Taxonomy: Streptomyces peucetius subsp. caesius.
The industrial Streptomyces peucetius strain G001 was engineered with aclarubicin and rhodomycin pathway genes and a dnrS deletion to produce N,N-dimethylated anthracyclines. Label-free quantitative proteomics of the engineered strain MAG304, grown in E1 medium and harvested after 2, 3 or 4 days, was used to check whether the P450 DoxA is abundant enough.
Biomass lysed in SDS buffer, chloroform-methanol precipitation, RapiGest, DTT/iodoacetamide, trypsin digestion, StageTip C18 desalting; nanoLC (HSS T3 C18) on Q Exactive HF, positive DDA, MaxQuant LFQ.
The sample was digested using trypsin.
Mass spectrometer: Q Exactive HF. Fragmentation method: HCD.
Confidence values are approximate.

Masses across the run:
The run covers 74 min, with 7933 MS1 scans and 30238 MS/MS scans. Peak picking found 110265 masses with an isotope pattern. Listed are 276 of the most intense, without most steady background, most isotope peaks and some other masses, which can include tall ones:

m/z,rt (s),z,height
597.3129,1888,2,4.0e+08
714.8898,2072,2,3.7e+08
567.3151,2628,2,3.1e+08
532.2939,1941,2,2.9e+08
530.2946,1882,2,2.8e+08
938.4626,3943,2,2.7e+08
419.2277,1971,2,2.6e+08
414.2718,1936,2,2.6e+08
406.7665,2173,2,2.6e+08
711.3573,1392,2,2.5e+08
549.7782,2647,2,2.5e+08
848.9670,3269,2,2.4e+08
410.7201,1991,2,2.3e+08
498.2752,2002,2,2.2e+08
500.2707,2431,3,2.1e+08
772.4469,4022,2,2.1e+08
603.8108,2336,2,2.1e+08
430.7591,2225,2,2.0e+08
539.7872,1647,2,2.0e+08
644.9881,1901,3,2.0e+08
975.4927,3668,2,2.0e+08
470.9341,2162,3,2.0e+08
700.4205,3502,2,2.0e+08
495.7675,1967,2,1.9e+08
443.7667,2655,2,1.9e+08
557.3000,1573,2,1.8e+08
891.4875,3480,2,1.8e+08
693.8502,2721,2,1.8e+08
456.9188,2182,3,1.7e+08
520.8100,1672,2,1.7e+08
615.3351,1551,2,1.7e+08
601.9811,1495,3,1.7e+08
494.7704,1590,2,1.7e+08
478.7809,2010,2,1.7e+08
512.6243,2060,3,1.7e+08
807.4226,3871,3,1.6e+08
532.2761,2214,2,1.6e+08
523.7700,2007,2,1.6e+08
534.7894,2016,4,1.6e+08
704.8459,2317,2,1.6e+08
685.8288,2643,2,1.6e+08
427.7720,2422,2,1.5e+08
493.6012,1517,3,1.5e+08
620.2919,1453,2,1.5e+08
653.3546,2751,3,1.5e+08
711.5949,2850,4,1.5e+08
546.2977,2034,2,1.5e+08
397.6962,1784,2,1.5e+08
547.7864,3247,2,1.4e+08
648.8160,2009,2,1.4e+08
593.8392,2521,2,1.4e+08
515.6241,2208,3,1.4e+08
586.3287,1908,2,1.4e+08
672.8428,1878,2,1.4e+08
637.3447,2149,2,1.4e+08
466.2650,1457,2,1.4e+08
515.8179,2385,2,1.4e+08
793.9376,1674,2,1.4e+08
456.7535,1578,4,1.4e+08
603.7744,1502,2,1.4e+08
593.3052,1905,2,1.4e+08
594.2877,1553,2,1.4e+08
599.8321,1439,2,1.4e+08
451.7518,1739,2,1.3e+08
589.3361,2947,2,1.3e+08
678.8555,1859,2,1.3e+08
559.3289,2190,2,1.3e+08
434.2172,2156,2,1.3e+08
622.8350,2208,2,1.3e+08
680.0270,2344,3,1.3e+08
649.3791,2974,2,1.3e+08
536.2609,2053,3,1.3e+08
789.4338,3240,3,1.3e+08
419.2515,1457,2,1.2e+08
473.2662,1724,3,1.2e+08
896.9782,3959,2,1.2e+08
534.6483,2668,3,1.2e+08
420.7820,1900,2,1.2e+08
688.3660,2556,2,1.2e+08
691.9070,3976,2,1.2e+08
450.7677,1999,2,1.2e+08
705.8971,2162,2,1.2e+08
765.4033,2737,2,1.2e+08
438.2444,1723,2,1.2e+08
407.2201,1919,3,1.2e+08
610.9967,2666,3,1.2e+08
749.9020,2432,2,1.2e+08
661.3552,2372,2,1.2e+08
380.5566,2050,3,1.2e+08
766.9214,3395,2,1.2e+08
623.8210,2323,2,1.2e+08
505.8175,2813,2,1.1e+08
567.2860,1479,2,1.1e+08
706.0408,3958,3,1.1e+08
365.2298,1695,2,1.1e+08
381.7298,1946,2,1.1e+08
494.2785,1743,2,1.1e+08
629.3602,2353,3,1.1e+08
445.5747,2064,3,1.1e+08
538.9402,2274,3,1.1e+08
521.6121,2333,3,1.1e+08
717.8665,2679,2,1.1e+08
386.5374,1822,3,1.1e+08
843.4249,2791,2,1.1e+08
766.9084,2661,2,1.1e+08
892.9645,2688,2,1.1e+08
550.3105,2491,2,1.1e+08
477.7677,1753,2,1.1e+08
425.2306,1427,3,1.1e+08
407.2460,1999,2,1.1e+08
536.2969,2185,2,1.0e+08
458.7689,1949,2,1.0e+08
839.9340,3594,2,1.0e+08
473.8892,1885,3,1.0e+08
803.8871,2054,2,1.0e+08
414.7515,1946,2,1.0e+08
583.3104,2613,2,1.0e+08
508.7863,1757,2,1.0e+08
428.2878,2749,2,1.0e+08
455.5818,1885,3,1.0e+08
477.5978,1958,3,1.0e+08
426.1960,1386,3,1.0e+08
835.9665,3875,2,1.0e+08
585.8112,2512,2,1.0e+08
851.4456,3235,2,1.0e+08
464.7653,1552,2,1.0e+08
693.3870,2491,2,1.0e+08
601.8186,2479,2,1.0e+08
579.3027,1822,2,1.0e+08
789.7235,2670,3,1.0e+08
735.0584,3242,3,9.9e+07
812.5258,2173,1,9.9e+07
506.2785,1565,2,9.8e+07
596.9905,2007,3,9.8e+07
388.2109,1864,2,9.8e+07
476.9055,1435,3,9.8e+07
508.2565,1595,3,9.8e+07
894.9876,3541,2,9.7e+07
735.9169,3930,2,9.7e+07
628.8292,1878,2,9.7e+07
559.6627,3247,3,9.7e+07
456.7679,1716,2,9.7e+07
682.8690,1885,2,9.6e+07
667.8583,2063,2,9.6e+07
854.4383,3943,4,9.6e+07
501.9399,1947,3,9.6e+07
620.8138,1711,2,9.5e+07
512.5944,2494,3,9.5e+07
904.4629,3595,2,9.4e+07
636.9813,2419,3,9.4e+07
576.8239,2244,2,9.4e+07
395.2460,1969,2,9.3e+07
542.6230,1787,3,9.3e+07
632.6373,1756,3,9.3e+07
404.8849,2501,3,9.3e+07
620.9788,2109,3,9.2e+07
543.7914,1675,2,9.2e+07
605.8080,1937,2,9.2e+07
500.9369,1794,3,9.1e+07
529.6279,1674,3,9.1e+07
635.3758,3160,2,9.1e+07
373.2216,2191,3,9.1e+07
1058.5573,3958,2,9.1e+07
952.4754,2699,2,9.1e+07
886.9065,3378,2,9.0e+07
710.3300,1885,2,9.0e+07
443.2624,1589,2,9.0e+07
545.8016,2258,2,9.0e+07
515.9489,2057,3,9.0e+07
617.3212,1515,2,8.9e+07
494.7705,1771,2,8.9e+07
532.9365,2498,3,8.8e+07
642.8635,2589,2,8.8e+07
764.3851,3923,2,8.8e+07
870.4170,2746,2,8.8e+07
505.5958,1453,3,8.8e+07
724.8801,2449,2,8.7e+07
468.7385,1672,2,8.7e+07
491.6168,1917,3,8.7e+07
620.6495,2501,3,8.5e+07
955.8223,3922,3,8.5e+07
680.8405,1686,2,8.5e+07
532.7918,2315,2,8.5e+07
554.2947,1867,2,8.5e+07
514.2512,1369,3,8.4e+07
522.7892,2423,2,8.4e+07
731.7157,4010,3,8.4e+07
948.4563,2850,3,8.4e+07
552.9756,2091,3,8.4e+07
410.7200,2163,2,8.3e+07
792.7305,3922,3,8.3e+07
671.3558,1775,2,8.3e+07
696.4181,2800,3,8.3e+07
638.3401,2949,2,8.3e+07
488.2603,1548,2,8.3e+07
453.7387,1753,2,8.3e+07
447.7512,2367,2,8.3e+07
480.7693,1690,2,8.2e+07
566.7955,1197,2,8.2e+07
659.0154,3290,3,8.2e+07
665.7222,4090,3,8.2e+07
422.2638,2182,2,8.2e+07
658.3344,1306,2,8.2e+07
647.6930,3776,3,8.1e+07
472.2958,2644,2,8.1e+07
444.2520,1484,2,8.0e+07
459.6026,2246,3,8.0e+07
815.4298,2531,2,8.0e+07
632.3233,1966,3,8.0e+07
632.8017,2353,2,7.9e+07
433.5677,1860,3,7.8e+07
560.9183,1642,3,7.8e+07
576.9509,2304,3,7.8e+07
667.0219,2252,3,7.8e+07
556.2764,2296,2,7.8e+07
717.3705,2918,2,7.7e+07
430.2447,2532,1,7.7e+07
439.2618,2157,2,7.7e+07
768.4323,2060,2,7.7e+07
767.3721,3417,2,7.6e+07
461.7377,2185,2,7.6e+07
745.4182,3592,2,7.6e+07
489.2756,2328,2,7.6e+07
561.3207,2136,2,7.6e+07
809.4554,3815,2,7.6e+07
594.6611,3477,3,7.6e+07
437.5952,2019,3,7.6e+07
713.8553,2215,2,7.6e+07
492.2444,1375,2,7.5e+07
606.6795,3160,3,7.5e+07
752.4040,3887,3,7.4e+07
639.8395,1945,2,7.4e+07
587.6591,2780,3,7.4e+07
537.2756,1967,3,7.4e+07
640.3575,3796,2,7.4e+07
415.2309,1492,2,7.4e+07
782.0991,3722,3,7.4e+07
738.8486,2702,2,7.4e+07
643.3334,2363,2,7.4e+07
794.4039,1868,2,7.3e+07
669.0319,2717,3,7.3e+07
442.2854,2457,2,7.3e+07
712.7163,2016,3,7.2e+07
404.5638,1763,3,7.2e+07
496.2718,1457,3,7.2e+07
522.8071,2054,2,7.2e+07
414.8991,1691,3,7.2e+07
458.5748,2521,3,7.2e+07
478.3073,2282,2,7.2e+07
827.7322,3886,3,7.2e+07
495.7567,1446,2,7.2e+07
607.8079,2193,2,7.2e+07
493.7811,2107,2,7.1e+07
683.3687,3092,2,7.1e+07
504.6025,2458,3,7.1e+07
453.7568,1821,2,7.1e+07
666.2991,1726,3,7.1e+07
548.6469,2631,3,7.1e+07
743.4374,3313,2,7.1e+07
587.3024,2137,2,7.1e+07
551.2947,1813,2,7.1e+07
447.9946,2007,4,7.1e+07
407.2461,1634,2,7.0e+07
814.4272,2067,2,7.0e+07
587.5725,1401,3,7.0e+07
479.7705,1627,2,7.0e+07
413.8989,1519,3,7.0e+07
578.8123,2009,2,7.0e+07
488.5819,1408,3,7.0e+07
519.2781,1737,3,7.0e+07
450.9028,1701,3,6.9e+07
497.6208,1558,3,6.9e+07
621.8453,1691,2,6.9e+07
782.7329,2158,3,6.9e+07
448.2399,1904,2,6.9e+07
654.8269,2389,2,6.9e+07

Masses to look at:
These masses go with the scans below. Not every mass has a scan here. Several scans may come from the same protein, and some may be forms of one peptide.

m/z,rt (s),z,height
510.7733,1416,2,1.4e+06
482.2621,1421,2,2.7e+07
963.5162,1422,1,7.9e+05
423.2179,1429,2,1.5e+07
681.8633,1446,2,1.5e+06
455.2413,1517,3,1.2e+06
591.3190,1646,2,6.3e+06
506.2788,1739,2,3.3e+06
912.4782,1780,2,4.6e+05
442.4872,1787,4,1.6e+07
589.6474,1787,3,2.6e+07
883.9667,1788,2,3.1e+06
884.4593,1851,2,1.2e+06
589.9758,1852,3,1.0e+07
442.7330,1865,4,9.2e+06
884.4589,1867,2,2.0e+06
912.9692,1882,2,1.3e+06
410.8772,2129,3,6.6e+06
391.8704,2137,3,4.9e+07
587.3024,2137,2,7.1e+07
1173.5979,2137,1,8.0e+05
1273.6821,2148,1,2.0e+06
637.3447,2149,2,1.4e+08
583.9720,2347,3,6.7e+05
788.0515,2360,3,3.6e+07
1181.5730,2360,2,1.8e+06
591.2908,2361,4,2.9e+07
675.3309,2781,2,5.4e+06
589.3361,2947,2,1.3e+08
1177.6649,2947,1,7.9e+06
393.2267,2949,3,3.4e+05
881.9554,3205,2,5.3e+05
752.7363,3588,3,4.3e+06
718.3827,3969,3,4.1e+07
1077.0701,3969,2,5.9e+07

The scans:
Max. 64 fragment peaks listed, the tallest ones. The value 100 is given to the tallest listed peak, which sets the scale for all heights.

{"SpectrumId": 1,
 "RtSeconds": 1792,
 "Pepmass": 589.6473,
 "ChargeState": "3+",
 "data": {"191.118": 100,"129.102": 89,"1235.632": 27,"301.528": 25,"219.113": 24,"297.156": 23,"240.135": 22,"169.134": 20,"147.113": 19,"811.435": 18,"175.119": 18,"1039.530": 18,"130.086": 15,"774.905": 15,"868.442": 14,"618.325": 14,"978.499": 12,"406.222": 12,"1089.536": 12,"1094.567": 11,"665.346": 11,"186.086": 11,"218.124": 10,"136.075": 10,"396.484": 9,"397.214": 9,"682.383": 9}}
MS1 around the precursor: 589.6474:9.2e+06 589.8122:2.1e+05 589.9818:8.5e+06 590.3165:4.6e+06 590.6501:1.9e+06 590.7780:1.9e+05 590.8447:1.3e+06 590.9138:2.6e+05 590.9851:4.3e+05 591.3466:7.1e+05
Fragment matches:
y1-H2O	129.102
y1-NH3	130.086
immonium Y	136.075
y1	147.113
int(GQ)	186.086
a2	191.118
b2	219.113
y6-H2O++	397.214
y6++	406.222
y11++	618.325
y12++	682.383
y14++	774.905
y6	811.435
y7	868.442
y9	1039.530
y11	1235.632
Interpretation: AFGQKPVGNGPYKFEK
Confidence: 90%

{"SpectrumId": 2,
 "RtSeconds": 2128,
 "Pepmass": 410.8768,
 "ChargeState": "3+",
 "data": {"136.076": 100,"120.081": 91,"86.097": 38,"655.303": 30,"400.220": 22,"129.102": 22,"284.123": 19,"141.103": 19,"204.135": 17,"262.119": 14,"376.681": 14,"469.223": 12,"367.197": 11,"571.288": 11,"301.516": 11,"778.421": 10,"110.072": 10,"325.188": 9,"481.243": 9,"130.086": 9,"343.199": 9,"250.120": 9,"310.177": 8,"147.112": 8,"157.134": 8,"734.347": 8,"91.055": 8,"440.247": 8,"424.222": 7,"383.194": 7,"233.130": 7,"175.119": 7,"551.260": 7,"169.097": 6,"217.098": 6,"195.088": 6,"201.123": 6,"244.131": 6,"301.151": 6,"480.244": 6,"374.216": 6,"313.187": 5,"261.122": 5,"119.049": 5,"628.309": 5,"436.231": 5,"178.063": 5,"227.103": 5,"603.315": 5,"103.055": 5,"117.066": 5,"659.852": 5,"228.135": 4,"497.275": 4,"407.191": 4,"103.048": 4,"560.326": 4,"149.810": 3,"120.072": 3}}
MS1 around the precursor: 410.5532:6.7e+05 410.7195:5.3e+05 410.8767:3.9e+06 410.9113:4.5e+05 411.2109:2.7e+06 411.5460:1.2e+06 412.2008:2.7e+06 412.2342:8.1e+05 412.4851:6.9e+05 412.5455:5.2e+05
Fragment matches:
immonium F	120.081
y1-H2O	129.102
y1-NH3	130.086
immonium Y	136.076
y1	147.112
int(PY-CO)	233.130
int(PY)	261.122
int(FN)	262.119
b2-NH3	284.123
b2	301.151
y2	310.177
b3-NH3	383.194
b3	400.220
y3-NH3	407.191
y3	424.222
b4-NH3	480.244
b4	497.275
y4	571.288
y5	734.347
Interpretation: [+57.0215]-DKVPYFNYK
Confidence: 30%
Alternative assignments: DK[+57.0215]VPYFNYK 30%; D[+57.0215]KVPYFNYK 5%; none of these 35%

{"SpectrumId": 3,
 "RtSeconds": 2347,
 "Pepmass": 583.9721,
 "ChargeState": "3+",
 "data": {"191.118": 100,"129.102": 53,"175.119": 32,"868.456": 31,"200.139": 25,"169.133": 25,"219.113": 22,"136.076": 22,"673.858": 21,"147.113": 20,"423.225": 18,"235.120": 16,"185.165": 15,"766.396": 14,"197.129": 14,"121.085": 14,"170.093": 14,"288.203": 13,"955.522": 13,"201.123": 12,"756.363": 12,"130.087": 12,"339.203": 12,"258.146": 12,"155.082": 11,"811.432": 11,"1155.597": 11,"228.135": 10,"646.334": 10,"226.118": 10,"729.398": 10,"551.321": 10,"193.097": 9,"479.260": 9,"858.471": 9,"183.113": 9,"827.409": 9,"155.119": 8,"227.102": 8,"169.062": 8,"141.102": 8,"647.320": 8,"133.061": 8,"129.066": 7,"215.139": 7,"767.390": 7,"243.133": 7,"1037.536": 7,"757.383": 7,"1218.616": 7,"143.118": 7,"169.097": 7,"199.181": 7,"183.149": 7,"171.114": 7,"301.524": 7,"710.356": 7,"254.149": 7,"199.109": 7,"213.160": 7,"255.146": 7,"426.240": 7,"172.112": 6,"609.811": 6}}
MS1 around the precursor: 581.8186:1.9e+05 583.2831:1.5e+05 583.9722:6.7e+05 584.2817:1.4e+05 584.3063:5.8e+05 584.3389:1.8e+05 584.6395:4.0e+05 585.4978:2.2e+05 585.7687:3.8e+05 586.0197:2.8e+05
Against scan 1, this peptide measures about 17.03 Da lighter. Recurring here: scan 1's b2, y1, y6 and y7. Moved by the same mass, divided by the ion's charge: that scan's y11 to 1218.616, y11++ to 609.811, y12++ to 673.858, y14++ to 766.396.
Fragment matches:
y1-H2O	129.102
y1-NH3	130.087
immonium Y	136.076
y1	147.113
a2	191.118
b2	219.113
int(PVG)	254.149
y2-H2O	258.146
y3	423.225
y4	551.321
y11++	609.811
y12++	673.858
y14++	766.396
y6	811.432
y7	868.456
y11	1218.616
Interpretation: AFGQKPVGN[-17.0265]GPYKFEK
Confidence: 70%
Alternative assignments: none of these 30%

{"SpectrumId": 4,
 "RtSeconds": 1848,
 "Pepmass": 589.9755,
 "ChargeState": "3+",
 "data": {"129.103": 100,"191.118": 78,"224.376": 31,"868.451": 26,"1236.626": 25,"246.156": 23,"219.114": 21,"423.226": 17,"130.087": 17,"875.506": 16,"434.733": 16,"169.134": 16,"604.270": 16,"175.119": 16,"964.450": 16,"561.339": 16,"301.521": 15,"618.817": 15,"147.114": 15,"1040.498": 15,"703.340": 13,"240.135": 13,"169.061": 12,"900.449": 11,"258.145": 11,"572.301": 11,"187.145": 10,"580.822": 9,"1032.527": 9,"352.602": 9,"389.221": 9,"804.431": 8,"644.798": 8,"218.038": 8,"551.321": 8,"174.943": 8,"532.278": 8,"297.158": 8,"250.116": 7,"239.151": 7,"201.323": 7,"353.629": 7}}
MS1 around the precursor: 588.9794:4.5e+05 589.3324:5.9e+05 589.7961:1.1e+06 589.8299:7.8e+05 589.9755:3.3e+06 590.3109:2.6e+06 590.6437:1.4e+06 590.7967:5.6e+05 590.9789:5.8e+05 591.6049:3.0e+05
Compared with scan 1, the neutral mass is about 0.98 Da heavier. Shared peaks include that scan's b2, y1 and y7. Moved by the same mass, divided by the ion's charge: scan 1's y9 to 1040.498, y11 to 1236.626, y11++ to 618.817.
Fragment matches:
y1-H2O	129.103
y1-NH3	130.087
y1	147.114
a2	191.118
b2	219.114
y2-H2O	258.145
int(PYK)	389.221
y3	423.226
y7++	434.733
b5	532.278
y4	551.321
y11++	618.817
y7	868.451
b9	900.449
y9	1040.498
y11	1236.626
Interpretation: AFGQKPVGN[+0.9840]GPYKFEK
Confidence: 90%

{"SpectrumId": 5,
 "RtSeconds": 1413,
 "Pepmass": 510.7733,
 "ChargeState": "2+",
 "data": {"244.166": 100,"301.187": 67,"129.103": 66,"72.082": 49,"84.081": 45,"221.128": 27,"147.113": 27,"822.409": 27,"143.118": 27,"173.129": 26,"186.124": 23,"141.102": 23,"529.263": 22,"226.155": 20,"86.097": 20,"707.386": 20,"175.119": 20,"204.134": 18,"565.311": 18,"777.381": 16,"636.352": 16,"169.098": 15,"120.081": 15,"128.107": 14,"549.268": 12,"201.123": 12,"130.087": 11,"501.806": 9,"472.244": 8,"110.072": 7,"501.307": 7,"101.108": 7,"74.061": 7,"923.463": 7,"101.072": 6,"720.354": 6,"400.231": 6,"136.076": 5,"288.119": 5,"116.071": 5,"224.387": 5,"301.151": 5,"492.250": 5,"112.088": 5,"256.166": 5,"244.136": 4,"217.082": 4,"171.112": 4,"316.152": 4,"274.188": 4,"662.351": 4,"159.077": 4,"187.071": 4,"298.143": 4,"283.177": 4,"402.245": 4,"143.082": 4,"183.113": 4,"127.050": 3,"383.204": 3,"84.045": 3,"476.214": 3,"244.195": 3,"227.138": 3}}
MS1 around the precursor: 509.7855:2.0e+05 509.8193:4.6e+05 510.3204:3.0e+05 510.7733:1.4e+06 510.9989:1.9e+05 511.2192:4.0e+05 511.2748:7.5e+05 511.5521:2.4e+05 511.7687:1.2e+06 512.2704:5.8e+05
Fragment matches:
immonium T	74.061
immonium K-NH3	84.081
immonium L/I	86.097
immonium K	101.108
immonium F	120.081
y1-H2O	129.103
y1-NH3	130.087
y1	147.113
b1	159.077
y2-H2O	226.155
y2-NH3	227.138
y2	244.166
int(KDID)	472.244
b4	549.268
b5	662.351
b6	777.381
Interpretation: [+57.0215]-TFKDIDPK
Confidence: 85%
Alternative assignments: none of these 15%

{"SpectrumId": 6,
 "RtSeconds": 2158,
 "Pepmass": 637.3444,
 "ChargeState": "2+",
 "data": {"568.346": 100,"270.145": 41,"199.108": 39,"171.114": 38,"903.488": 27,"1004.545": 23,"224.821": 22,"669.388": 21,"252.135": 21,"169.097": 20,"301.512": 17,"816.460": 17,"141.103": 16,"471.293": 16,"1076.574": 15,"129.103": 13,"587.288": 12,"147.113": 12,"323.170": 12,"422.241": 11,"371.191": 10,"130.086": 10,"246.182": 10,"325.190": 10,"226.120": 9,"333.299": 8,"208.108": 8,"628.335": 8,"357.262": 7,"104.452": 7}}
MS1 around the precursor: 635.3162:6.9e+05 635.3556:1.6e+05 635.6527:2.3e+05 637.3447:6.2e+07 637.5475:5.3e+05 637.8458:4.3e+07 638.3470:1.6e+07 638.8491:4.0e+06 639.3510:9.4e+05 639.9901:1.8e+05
Fragment matches:
y1-H2O	129.103
y1-NH3	130.086
int(PA-CO)	141.103
y1	147.113
int(PA)	169.097
a2	171.114
b2	199.108
int(PQ)	226.120
y2	246.182
b3-H2O	252.135
b3	270.145
int(PPQ)	323.170
b4	371.191
int(PPQV)	422.241
y4	471.293
y5	568.346
b6-H2O	587.288
prec-H2O++	628.335
y6	669.388
y7	816.460
y8	903.488
y9	1004.545
Interpretation: TPATSFTPPQVK
Confidence: 99%

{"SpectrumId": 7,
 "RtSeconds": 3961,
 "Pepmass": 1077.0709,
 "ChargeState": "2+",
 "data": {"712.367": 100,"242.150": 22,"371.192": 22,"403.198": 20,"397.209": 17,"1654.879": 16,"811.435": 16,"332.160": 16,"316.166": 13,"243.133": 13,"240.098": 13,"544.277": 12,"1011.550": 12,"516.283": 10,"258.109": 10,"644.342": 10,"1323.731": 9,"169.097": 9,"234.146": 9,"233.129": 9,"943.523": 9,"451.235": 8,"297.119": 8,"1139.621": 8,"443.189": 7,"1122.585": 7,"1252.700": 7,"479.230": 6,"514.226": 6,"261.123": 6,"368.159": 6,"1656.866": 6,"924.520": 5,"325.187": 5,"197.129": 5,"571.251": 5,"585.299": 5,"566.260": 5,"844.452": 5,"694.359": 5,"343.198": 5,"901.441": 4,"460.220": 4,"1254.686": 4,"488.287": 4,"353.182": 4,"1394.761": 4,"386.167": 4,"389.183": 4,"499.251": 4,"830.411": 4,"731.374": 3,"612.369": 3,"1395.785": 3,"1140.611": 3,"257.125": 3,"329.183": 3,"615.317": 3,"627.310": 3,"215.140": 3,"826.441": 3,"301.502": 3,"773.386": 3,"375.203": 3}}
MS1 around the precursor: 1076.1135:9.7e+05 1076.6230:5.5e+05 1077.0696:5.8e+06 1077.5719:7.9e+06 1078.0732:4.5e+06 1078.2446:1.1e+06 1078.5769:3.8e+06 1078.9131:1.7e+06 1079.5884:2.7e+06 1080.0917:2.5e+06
Fragment matches:
int(PA)	169.097
int(VP)	197.129
int(IE-CO)	215.140
int(PY-CO)	233.129
y2	234.146
int(EQ-H2O)	240.098
b3	242.150
int(IE)	243.133
int(EQ)	258.109
int(PY)	261.123
int(PAF)	316.166
int(IQS)	329.183
int(PYA)	332.160
a4	343.198
b4-H2O	353.182
b4	371.192
int(QPY)	389.183
y3	397.209
int(PYAA)	403.198
int(QPYA)	460.220
int(PAFY)	479.230
b5	499.251
int(PYAAI)	516.283
y4	544.277
int(PAFYS)	566.260
y5	615.317
int(PYAAIQ)	644.342
y6-H2O	694.359
y6	712.367
y7	811.435
b8	830.411
b9	901.441
y8	924.520
y9	1011.550
y10-NH3	1122.585
y11	1252.700
y12	1323.731
y13	1394.761
y15	1654.879
Interpretation: GAIEQPYAAIQSLVPAFYSK
Confidence: 99%

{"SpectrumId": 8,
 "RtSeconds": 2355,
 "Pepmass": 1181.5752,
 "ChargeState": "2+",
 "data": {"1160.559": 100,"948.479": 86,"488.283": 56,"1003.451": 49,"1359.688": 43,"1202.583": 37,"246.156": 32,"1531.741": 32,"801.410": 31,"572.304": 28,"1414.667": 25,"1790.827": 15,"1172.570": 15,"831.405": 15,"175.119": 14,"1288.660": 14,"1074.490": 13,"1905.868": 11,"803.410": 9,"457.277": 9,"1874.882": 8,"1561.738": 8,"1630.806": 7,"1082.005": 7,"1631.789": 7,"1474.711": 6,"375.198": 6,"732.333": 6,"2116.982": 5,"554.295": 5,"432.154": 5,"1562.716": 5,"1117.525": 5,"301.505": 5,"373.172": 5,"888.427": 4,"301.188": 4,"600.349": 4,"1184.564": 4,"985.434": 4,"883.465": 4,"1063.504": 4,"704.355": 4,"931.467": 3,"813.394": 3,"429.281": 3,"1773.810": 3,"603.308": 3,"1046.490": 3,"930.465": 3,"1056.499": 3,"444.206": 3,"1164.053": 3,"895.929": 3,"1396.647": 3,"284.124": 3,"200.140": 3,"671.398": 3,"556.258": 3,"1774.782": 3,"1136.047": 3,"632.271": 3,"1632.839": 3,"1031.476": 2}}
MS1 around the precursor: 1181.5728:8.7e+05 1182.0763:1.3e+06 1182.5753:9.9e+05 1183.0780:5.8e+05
Fragment matches:
y1	175.119
b2	200.140
y2	246.156
b3	301.188
int(TGVD)	373.172
y3	375.198
a5	429.281
int(GVDC[+57.0215])	432.154
b5	457.277
y4	488.283
b6-H2O	554.295
int(PTDLE)	556.258
b6	572.304
y5	603.308
y6	704.355
b7	732.333
y7	801.410
a8	803.410
b8-H2O	813.394
b8	831.405
b9	888.427
y16++	895.929
y8-H2O	930.465
y8-H2O isotope	931.467
y8	948.479
b10-H2O	985.434
b10	1003.451
y19++	1031.476
y9-NH3	1046.490
y9	1063.504
b11	1074.490
y20++	1082.005
y21++	1117.525
y10	1160.559
prec-H2O++	1172.570
b12-H2O	1184.564
b12	1202.583
y11	1288.660
y12	1359.688
b14-H2O	1396.647
b14	1414.667
y13	1474.711
y14	1531.741
b15	1561.738
y15	1630.806
y16-NH3	1773.810
y16	1790.827
y17	1905.868
b20	2116.982
Interpretation: KATGVDC[+57.0215]VGDAKPDFPTDLEAR
Confidence: 99%

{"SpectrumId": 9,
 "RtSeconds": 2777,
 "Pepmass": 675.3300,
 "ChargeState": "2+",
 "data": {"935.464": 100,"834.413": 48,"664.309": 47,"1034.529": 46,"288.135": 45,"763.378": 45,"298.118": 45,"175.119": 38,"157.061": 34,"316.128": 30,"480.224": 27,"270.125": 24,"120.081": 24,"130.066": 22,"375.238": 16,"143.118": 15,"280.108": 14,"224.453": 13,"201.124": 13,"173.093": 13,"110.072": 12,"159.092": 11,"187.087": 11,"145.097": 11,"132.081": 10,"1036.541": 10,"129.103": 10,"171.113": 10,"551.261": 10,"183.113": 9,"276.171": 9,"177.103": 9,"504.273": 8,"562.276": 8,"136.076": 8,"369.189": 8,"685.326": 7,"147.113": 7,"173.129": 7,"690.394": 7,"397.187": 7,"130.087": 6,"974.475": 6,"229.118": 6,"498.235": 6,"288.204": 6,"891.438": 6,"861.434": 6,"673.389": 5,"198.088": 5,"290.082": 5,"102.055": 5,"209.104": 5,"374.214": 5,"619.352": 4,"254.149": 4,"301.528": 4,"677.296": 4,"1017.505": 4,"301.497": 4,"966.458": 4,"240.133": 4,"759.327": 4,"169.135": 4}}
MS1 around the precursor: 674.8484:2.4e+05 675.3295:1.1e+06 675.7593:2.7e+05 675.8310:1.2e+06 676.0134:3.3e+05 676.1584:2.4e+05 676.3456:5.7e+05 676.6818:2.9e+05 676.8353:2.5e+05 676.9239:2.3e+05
Fragment matches:
a1	102.055
int(AV-CO)	143.118
int(TA-CO)	145.097
immonium W	159.092
int(AV)	171.113
int(TA)	173.093
int(VT-CO)	173.129
y1	175.119
int(VT-H2O)	183.113
int(VT)	201.124
a2	288.135
y2	288.204
int(C[+57.0215]E)	290.082
b2-H2O	298.118
b2	316.128
y3	375.238
b3-H2O	397.187
b4-H2O	498.235
y4	504.273
y5	664.309
y6	763.378
y7	834.413
y8	935.464
y9-NH3	1017.505
y9	1034.529
Interpretation: EWVTAVC[+57.0215]ESIR
Confidence: 99%

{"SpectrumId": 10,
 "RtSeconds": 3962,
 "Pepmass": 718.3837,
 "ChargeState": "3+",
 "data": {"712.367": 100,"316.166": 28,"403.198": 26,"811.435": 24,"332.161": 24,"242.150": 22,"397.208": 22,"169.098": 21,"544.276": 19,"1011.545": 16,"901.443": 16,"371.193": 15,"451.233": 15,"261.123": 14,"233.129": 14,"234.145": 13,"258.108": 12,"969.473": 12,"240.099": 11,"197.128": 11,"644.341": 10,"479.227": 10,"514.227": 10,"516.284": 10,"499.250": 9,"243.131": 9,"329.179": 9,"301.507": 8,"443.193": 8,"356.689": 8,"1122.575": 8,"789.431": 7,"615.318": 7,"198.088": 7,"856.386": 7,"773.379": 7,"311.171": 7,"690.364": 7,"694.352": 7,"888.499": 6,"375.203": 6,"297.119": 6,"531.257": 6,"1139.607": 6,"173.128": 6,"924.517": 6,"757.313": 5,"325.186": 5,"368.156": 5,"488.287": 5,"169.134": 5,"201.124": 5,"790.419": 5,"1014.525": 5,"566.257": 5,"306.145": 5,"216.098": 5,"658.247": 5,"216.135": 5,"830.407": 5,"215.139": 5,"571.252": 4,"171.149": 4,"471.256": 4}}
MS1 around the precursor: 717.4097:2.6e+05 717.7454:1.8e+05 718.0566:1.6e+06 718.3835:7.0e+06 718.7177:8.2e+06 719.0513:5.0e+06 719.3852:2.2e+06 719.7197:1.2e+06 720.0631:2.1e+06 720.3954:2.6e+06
The same neutral mass as scan 7, at another charge and at about the same time. Shared peaks include that scan's y2, y3, y4, y5, y6, y7, y8 and y9.
Fragment matches:
int(PA)	169.098
int(VP-CO)	169.134
int(SL-CO)	173.128
int(VP)	197.128
int(QS-H2O)	198.088
int(SL)	201.124
int(QS)	216.098
y2-H2O	216.135
int(PY-CO)	233.129
y2	234.145
int(EQ-H2O)	240.099
b3	242.150
int(EQ)	258.108
int(PY)	261.123
int(YAA)	306.145
int(IQS-H2O)	311.171
int(PAF)	316.166
int(IQS)	329.179
int(PYA)	332.161
y6++	356.689
b4	371.193
y3	397.208
int(PYAA)	403.198
a5	471.256
int(PAFY)	479.227
b5	499.250
int(PYAAI)	516.284
y4	544.276
int(PAFYS)	566.257
y5	615.318
int(PYAAIQ)	644.341
y6-H2O	694.352
y6	712.367
y7	811.435
b8	830.407
b9	901.443
y8	924.517
y9	1011.545
b10	1014.525
y10-NH3	1122.575
y10	1139.607
Interpretation: GAIEQPYAAIQSLVPAFYSK
Confidence: 99%

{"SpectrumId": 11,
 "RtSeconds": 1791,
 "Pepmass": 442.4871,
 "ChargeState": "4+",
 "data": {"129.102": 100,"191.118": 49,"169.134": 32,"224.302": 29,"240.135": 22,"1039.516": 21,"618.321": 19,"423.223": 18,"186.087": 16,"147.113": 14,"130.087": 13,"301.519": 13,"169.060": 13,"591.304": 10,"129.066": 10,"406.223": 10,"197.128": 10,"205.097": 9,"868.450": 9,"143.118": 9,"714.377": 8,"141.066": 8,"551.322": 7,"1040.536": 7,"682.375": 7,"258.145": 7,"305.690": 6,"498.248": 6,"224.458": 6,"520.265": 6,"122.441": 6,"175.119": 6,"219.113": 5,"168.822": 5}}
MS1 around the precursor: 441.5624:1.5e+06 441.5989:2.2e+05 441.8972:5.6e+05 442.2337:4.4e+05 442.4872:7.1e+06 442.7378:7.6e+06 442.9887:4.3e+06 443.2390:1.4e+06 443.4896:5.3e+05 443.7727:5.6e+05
The same neutral mass as scan 1, at another charge and at about the same time. The peaks in common include scan 1's b2, y1, y6++, y7, y9, y11++ and y12++.
Fragment matches:
y1-H2O	129.102
y1-NH3	130.087
y1	147.113
a2	191.118
b2	219.113
y2-H2O	258.145
y6++	406.223
y3	423.223
y9++	520.265
y4	551.322
y11++	618.321
y12++	682.375
y5	714.377
y7	868.450
y9	1039.516
Interpretation: AFGQKPVGNGPYKFEK
Confidence: 99%

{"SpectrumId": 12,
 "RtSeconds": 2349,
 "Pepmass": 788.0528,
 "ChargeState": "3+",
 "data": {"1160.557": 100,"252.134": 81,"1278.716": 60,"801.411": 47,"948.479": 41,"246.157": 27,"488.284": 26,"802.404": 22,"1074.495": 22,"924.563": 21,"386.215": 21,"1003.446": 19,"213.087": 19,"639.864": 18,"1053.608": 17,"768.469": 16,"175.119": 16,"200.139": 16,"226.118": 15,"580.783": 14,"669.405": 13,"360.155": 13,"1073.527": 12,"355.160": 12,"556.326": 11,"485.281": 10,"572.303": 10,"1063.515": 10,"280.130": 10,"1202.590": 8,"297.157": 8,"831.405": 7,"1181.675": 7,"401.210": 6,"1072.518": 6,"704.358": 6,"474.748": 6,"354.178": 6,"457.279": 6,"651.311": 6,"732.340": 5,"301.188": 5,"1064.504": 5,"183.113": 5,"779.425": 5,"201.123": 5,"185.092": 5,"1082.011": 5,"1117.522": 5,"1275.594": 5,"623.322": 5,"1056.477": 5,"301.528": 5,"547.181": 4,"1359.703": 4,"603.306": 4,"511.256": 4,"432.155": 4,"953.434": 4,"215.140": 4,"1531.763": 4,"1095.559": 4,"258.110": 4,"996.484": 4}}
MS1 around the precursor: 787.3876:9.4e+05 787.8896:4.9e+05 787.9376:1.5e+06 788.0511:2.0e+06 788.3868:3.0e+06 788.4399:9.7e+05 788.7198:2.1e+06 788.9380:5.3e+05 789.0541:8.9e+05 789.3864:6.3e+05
The same neutral mass as scan 8, in a different charge state and at about the same time. The peaks in common include that scan's y7, y8, y9, y10, y12, y14, y20++ and y21++.
Fragment matches:
y1	175.119
b2-NH3	183.113
int(PD-CO)	185.092
b2	200.139
int(PD)	213.087
y2	246.157
b3	301.188
int(PDF)	360.155
y7++	401.210
int(GVDC[+57.0215])	432.155
b5	457.279
y8++	474.748
y4	488.284
b6	572.303
y10++	580.783
y5	603.306
y6	704.358
b7	732.340
y7	801.411
b8	831.405
y8	948.479
y17++	953.434
b10	1003.446
b11-H2O	1056.477
y9	1063.515
b11	1074.495
y20++	1082.011
y21++	1117.522
y10	1160.557
b12	1202.590
y12	1359.703
y14	1531.763
Interpretation: KATGVDC[+57.0215]VGDAKPDFPTDLEAR
Confidence: 99%

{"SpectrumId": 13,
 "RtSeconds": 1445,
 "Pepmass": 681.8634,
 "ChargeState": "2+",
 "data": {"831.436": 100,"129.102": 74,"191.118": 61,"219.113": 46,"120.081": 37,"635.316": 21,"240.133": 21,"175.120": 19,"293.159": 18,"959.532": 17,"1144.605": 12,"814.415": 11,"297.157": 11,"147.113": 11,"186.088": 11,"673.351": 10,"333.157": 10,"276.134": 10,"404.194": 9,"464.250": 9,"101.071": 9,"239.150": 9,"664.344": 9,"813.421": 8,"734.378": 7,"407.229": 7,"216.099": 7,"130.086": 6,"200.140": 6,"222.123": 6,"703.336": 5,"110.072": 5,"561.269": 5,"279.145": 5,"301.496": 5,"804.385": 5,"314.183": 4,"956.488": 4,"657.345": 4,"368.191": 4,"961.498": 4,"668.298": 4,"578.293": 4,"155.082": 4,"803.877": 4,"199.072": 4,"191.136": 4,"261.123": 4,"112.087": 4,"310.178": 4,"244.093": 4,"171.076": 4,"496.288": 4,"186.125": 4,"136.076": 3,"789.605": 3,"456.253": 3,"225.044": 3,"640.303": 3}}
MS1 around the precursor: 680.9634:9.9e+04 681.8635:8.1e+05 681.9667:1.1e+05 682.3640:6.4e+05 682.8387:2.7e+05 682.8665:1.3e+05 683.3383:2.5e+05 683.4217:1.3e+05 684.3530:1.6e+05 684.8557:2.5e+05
Relative to scan 11, this peptide measures about 404.21 Da lighter. The peaks in common include that scan's b2 and y1. Shifted by that mass: that scan's y5 to 310.178 (y2 here), y7 to 464.250 (y4 here), y9 to 635.316 (y6 here).
Fragment matches:
immonium Q	101.071
immonium F	120.081
y1-H2O	129.102
y1-NH3	130.086
immonium Y	136.076
y1	147.113
int(GP)	155.082
int(GQ)	186.088
a2	191.118
b2	219.113
int(PY)	261.123
b3	276.134
y2	310.178
int(GQK)	314.183
int(FGQ)	333.157
int(PVGN)	368.191
b4	404.194
y3	407.229
y4	464.250
y5-NH3	561.269
y5	578.293
y6	635.316
prec-NH3++	673.351
y7	734.378
y8-NH3	814.415
y8	831.436
b10	956.488
y9	959.532
y11	1144.605
Interpretation: AFGQKPVGNGPYK
Confidence: 99%

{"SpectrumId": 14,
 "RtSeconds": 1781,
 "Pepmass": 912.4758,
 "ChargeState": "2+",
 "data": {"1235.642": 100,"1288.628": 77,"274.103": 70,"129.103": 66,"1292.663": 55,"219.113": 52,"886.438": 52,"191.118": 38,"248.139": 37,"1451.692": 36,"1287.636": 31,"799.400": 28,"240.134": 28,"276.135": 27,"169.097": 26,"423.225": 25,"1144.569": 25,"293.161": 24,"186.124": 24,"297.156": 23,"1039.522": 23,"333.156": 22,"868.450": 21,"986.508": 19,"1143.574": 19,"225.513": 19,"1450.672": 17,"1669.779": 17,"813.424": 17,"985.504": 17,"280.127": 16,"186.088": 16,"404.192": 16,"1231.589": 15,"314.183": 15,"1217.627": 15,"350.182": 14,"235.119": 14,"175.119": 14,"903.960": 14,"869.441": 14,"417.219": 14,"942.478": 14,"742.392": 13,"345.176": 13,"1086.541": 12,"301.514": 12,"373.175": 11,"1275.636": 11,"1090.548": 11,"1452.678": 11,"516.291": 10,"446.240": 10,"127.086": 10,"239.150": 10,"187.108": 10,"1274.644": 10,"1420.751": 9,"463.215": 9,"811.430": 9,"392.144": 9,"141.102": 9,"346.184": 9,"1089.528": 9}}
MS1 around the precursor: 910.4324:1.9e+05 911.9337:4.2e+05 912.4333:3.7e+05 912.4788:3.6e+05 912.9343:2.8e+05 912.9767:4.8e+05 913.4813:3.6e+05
Fragment matches: nothing assigned
Interpretation: unidentified

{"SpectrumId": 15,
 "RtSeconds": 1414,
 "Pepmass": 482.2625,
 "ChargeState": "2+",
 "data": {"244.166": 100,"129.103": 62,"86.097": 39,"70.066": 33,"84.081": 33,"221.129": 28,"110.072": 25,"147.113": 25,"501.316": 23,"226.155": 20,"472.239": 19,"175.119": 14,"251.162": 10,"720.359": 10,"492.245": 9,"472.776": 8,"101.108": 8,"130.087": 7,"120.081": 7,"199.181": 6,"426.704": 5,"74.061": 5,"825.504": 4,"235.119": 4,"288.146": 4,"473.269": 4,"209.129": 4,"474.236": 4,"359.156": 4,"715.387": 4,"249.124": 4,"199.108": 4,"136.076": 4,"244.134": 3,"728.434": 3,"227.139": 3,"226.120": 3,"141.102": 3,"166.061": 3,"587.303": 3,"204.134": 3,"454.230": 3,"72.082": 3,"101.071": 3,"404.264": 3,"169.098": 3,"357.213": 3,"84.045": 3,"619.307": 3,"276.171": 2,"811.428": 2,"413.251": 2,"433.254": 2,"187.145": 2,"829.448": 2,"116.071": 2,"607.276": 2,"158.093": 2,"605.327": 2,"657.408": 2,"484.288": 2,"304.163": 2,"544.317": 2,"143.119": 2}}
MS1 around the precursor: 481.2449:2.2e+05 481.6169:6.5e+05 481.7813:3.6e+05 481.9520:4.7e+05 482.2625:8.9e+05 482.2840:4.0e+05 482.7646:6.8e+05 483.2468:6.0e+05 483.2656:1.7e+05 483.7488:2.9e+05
Against scan 5, the neutral mass is about 57.02 Da lighter. Shared peaks include scan 5's y1 and y2. Moved by the same mass: scan 5's b4 to 492.245, b5 to 605.327, b6 to 720.359.
Fragment matches:
immonium P	70.066
a1	74.061
immonium K-NH3	84.081
immonium L/I	86.097
immonium K	101.108
immonium F	120.081
y1-H2O	129.103
y1-NH3	130.087
y1	147.113
a2	221.129
y2-H2O	226.155
y2-NH3	227.139
y2	244.166
b2	249.124
int(FK)	276.171
int(KDI)	357.213
int(KDID)	472.239
b4-H2O	474.236
b4	492.245
y5	587.303
b5	605.327
b6	720.359
Interpretation: TFKDIDPK
Confidence: 99%

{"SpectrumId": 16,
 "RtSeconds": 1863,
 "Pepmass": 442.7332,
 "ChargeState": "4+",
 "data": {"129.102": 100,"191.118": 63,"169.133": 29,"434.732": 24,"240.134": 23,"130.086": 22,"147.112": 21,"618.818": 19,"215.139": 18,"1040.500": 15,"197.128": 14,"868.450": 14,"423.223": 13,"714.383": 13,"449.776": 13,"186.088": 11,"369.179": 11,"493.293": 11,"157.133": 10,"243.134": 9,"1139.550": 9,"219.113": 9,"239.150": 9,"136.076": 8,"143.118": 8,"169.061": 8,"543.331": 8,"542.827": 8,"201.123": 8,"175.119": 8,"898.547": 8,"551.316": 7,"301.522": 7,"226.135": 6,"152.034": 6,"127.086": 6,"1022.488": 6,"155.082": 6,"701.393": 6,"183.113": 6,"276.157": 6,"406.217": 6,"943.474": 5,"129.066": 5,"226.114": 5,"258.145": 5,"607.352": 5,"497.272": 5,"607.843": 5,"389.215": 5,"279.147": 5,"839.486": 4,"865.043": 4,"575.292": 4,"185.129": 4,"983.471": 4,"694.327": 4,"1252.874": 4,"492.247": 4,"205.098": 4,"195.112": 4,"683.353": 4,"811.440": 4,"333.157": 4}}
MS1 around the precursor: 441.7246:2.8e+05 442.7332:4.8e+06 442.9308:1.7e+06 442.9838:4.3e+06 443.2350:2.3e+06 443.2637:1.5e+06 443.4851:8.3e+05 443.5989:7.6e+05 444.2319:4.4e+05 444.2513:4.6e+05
The same neutral mass as scan 4, in a different charge state and at about the same time. Shared peaks include that scan's b2, y1, y3, y4, y7, y7++, y9 and y11++.
Fragment matches:
y1-H2O	129.102
y1-NH3	130.086
immonium Y	136.076
y1	147.112
a2	191.118
b2	219.113
y2-H2O	258.145
y2	276.157
int(FGQ)	333.157
int(PVGN[+0.9840])	369.179
int(PYK)	389.215
y6++	406.217
y3	423.223
y7++	434.732
y8++	492.247
y4	551.316
y11++	618.818
y5	714.383
y6	811.440
y7	868.450
y8	983.471
y9-H2O	1022.488
y9	1040.500
y10	1139.550
Interpretation: AFGQKPVGN[+0.9840]GPYKFEK
Confidence: 99%

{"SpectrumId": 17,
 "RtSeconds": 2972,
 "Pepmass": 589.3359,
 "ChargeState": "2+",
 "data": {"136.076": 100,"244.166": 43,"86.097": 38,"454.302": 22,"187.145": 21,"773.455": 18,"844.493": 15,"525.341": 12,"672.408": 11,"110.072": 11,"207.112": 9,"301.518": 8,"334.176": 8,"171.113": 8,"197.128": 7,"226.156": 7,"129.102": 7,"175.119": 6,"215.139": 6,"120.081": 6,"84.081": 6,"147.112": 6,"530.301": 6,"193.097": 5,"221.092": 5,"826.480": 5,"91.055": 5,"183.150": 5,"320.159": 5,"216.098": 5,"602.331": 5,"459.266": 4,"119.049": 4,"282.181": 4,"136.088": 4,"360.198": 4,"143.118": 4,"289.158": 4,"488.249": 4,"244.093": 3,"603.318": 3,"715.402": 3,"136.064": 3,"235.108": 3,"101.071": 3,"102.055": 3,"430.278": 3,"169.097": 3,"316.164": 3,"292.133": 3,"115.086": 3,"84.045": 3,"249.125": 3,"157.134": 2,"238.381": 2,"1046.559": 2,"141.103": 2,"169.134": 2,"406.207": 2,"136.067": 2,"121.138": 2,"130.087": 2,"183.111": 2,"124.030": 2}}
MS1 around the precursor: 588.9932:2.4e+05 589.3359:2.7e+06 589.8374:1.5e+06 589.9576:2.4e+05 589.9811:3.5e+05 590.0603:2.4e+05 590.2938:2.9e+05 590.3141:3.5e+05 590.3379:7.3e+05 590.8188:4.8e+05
Fragment matches:
immonium K-NH3	84.081
immonium L/I	86.097
immonium F	120.081
y1-H2O	129.102
y1-NH3	130.087
immonium Y	136.076
int(AP-CO)	141.103
a2	143.118
y1	147.112
int(AP)	169.097
b2	171.113
int(GY-CO)	193.097
int(YA-CO)	207.112
int(GY)	221.092
y2-H2O	226.156
int(YA)	235.108
y2	244.166
int(TF)	249.125
int(APL)	282.181
b3-H2O	316.164
int(ATF)	320.159
b3	334.176
y4	454.302
b5-H2O	488.249
y5	525.341
y6	672.408
y7	773.455
y8-H2O	826.480
y8	844.493
y10-H2O	1046.559
Interpretation: LGYATFAPLPK
Confidence: 99%

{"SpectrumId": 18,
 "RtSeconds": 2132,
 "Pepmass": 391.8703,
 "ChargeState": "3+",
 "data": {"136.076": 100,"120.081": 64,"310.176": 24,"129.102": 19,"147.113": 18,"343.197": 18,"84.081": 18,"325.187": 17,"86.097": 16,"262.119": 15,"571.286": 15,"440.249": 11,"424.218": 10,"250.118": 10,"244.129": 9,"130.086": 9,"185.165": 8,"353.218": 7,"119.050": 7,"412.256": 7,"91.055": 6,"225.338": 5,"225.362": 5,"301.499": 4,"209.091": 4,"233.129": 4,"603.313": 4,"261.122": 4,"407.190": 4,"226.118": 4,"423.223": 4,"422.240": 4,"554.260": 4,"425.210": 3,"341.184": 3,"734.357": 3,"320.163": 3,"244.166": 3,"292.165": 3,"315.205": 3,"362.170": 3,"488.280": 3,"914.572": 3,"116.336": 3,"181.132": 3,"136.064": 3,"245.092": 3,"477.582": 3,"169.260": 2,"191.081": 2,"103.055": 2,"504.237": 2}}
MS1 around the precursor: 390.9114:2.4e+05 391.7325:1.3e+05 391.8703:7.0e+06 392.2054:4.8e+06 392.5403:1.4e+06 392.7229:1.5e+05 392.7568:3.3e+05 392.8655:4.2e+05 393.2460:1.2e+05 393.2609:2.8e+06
Fragment matches:
immonium K-NH3	84.081
immonium F	120.081
y1-H2O	129.102
y1-NH3	130.086
immonium Y	136.076
y1	147.113
b2-H2O	226.118
int(PY-CO)	233.129
b2	244.129
int(PY)	261.122
int(FN)	262.119
y2-H2O	292.165
y2	310.176
a3	315.205
b3-H2O	325.187
b3	343.197
y3-NH3	407.190
a4	412.256
b4-H2O	422.240
b4-NH3	423.223
y3	424.218
b4	440.249
y4-NH3	554.260
y4	571.286
b5	603.313
y5	734.357
Interpretation: DKVPYFNYK
Confidence: 99%

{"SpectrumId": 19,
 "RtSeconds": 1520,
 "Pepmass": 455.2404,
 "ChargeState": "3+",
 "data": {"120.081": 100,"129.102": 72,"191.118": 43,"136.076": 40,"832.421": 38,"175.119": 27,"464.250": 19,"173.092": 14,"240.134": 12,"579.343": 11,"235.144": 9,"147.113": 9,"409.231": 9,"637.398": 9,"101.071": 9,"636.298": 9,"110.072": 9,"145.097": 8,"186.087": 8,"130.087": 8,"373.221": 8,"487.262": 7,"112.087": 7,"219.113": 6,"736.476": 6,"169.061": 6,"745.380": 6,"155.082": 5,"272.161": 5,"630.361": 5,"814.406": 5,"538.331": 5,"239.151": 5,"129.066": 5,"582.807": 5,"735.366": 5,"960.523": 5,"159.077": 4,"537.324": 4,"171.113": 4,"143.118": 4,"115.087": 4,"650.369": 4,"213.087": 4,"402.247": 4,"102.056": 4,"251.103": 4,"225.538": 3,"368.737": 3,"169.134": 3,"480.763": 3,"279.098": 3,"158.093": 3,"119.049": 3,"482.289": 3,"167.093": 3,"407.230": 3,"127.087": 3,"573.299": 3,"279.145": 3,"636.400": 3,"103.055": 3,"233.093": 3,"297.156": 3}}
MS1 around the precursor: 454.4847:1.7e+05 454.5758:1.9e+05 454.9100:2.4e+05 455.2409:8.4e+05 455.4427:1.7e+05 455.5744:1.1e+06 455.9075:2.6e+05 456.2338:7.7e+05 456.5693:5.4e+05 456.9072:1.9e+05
Relative to scan 13, the neutral mass is about 0.99 Da heavier. The peaks in common include that scan's b2, y1, y3 and y4. Shifted by that mass: that scan's y6 to 636.298, y7 to 735.366, y8 to 832.421, y9 to 960.523.
Fragment matches:
immonium Q	101.071
immonium F	120.081
int(GP-CO)	127.087
y1-H2O	129.102
y1-NH3	130.087
immonium Y	136.076
y1	147.113
int(GP)	155.082
int(GQ-CO)	158.093
int(GQ)	186.087
a2	191.118
b2	219.113
y3	407.230
y4	464.250
y9++	480.763
y11++	573.299
y6	636.298
y7	735.366
y8	832.421
y9	960.523
Interpretation: AFGQKPVGN[+0.9840]GPYK
Confidence: 98%

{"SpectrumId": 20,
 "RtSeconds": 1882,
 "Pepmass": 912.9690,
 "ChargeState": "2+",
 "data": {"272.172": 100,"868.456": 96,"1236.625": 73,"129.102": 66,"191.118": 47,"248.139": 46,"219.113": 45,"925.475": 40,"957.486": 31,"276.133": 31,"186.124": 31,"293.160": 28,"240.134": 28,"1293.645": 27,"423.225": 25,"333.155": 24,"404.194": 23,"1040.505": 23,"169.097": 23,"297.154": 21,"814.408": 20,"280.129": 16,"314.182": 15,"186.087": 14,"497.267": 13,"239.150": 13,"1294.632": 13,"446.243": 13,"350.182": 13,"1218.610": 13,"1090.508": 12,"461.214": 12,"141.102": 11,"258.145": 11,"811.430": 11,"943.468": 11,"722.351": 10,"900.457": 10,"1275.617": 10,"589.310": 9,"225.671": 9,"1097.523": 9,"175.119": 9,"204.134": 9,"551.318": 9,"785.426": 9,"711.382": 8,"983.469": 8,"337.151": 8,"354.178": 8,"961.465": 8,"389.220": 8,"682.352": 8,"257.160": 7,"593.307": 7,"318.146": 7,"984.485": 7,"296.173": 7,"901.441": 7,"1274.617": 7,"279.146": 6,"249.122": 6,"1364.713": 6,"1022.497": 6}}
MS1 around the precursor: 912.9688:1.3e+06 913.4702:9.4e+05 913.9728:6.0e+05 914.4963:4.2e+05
Fragment matches: nothing assigned
Interpretation: no peptide assigned

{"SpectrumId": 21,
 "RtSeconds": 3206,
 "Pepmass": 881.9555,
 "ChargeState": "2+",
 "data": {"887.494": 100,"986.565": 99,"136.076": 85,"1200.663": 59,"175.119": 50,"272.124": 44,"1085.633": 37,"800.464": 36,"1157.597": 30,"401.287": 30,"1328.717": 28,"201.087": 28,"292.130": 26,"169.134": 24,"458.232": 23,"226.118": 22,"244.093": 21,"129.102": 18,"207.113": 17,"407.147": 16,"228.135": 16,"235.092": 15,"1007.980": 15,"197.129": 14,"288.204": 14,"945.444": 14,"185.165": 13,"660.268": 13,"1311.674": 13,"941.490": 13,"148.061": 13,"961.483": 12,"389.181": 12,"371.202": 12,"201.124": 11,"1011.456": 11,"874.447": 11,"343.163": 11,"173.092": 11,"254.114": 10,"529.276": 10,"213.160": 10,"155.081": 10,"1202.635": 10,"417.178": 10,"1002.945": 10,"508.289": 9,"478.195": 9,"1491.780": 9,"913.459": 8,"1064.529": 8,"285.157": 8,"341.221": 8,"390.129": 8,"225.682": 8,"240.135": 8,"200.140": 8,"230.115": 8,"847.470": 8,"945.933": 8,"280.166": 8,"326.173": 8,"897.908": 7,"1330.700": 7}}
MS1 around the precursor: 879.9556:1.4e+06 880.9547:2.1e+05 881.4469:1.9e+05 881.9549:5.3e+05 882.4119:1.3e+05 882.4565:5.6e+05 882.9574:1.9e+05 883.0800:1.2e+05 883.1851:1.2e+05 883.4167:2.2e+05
Fragment matches:
immonium Y	136.076
a2	173.092
y1	175.119
int(NL-CO)	200.140
b2	201.087
int(NL)	228.135
int(QD)	244.093
b3-H2O	254.114
b3	272.124
int(GNL)	285.157
y2	288.204
int(YQ)	292.130
int(QDV)	343.163
y3	401.287
b4-H2O	417.178
int(AYQD)	478.195
b6-H2O	660.268
y7	800.464
y8	887.494
y9	986.565
y10	1085.633
y11	1200.663
y12	1328.717
y13	1491.780
Interpretation: EAAYQDVVSGNLDIIR
Confidence: 99%

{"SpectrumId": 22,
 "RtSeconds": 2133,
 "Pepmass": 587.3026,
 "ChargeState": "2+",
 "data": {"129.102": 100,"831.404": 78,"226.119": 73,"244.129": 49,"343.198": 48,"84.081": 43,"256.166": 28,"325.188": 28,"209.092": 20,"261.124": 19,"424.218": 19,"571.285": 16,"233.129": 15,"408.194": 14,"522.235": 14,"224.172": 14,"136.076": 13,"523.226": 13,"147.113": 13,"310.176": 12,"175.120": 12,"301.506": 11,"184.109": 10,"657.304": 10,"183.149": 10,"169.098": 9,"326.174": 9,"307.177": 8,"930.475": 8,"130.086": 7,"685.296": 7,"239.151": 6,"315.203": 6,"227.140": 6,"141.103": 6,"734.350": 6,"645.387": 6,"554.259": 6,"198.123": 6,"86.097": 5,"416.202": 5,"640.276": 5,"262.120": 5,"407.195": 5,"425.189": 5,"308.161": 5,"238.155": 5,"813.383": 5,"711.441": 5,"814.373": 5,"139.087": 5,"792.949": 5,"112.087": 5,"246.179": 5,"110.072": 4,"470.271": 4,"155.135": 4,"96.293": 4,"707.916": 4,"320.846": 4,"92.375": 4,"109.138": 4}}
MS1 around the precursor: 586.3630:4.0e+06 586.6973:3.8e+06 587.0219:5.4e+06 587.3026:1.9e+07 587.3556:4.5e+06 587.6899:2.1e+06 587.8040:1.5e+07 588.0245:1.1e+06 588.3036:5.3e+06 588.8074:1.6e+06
The same neutral mass as scan 18, at another charge and at about the same time. Recurring here: that scan's b2, b3, y1, y2, y3, y4 and y5.
Fragment matches:
immonium K-NH3	84.081
y1-H2O	129.102
y1-NH3	130.086
immonium Y	136.076
y1	147.113
b2-H2O	226.119
int(PY-CO)	233.129
b2	244.129
int(PY)	261.124
int(FN)	262.120
y2	310.176
a3	315.203
b3-H2O	325.188
b3-NH3	326.174
b3	343.198
y3-NH3	407.195
int(PYF)	408.194
y6++	416.202
y3	424.218
int(PYFN)	522.235
y4-NH3	554.259
y4	571.285
int(PYFNY)	685.296
y5	734.350
y6-NH3	814.373
y6	831.404
y7	930.475
Interpretation: DKVPYFNYK
Confidence: 99%

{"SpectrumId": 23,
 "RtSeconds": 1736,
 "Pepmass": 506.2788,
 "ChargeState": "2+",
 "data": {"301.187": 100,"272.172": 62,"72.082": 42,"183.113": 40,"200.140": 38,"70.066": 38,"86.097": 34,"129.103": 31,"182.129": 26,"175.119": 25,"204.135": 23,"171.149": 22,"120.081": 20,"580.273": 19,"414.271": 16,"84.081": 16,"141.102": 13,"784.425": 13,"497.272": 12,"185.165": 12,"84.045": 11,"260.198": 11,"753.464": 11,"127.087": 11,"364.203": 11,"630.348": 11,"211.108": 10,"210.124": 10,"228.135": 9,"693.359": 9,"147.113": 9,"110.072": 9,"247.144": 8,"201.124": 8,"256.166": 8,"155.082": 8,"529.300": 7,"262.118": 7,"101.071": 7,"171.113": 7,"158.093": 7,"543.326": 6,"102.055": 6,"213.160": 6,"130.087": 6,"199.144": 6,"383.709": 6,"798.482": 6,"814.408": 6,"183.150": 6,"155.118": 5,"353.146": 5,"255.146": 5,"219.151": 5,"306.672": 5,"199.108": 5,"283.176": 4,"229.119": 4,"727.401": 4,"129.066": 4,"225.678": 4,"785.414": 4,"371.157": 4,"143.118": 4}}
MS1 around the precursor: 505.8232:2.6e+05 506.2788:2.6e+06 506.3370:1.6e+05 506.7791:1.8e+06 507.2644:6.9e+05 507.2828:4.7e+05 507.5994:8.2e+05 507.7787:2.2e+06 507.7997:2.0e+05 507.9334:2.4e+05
Fragment matches: nothing assigned
Interpretation: no confident match

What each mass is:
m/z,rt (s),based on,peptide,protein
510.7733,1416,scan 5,[+57.0215]-TFKDIDPK,ABC transporter substrate-binding protein (A0ABY6IDD0)
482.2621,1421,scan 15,TFKDIDPK,ABC transporter substrate-binding protein (A0ABY6IDD0)
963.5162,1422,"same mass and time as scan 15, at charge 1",TFKDIDPK,ABC transporter substrate-binding protein (A0ABY6IDD0)
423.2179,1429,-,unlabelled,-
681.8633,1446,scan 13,AFGQKPVGNGPYK,ABC transporter substrate-binding protein (A0ABY6IDD0)
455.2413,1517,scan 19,AFGQKPVGN[+0.9840]GPYK,ABC transporter substrate-binding protein (A0ABY6IDD0)
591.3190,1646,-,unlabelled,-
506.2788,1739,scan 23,unlabelled,-
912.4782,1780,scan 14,unlabelled,-
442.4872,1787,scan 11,AFGQKPVGNGPYKFEK,ABC transporter substrate-binding protein (A0ABY6IDD0)
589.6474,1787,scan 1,AFGQKPVGNGPYKFEK,ABC transporter substrate-binding protein (A0ABY6IDD0)
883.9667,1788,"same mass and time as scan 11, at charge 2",AFGQKPVGNGPYKFEK,ABC transporter substrate-binding protein (A0ABY6IDD0)
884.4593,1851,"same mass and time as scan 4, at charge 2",AFGQKPVGN[+0.9840]GPYKFEK,ABC transporter substrate-binding protein (A0ABY6IDD0)
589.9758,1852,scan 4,AFGQKPVGN[+0.9840]GPYKFEK,ABC transporter substrate-binding protein (A0ABY6IDD0)
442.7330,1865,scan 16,AFGQKPVGN[+0.9840]GPYKFEK,ABC transporter substrate-binding protein (A0ABY6IDD0)
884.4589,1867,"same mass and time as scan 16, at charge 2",AFGQKPVGN[+0.9840]GPYKFEK,ABC transporter substrate-binding protein (A0ABY6IDD0)
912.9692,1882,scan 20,unlabelled,-
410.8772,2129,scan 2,[+57.0215]-DKVPYFNYK (only a guess),"ABC transporter substrate-binding protein (A0ABY6IDD0), if the peptide is right"
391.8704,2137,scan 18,DKVPYFNYK,ABC transporter substrate-binding protein (A0ABY6IDD0)
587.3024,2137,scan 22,DKVPYFNYK,ABC transporter substrate-binding protein (A0ABY6IDD0)
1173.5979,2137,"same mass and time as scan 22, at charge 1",DKVPYFNYK,ABC transporter substrate-binding protein (A0ABY6IDD0)
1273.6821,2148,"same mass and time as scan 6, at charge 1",TPATSFTPPQVK,ABC transporter substrate-binding protein (A0ABY6IDD0)
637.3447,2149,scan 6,TPATSFTPPQVK,ABC transporter substrate-binding protein (A0ABY6IDD0)
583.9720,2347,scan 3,AFGQKPVGN[-17.0265]GPYKFEK (uncertain),"ABC transporter substrate-binding protein (A0ABY6IDD0), if the peptide is right"
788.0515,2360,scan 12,KATGVDC[+57.0215]VGDAKPDFPTDLEAR,ABC transporter substrate-binding protein (A0ABY6IDD0)
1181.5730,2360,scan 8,KATGVDC[+57.0215]VGDAKPDFPTDLEAR,ABC transporter substrate-binding protein (A0ABY6IDD0)
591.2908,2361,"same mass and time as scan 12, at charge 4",KATGVDC[+57.0215]VGDAKPDFPTDLEAR,ABC transporter substrate-binding protein (A0ABY6IDD0)
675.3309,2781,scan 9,EWVTAVC[+57.0215]ESIR,ABC transporter substrate-binding protein (A0ABY6IDD0)
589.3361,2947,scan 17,LGYATFAPLPK,ABC transporter substrate-binding protein (A0ABY6IDD0)
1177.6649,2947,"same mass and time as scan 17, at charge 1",LGYATFAPLPK,ABC transporter substrate-binding protein (A0ABY6IDD0)
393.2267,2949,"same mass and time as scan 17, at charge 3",LGYATFAPLPK,ABC transporter substrate-binding protein (A0ABY6IDD0)
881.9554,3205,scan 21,EAAYQDVVSGNLDIIR,ABC transporter substrate-binding protein (A0ABY6IDD0)
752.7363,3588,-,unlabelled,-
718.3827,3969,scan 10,GAIEQPYAAIQSLVPAFYSK,ABC transporter substrate-binding protein (A0ABY6IDD0)
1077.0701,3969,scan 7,GAIEQPYAAIQSLVPAFYSK,ABC transporter substrate-binding protein (A0ABY6IDD0)

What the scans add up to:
- Scans 1, 4, 5, 6, 7, 8, 9, 10, 11, 12, 13, 15, 16, 17, 18, 19, 21 and 22: 10 peptides of ABC transporter substrate-binding protein (OGH68_23870, A0ABY6IDD0). These scans cover residues 179-198, 206-221, 256-271, 288-315, 339-350 and 394-426 of its 538 residues. Scans 2 and 3 may belong here too.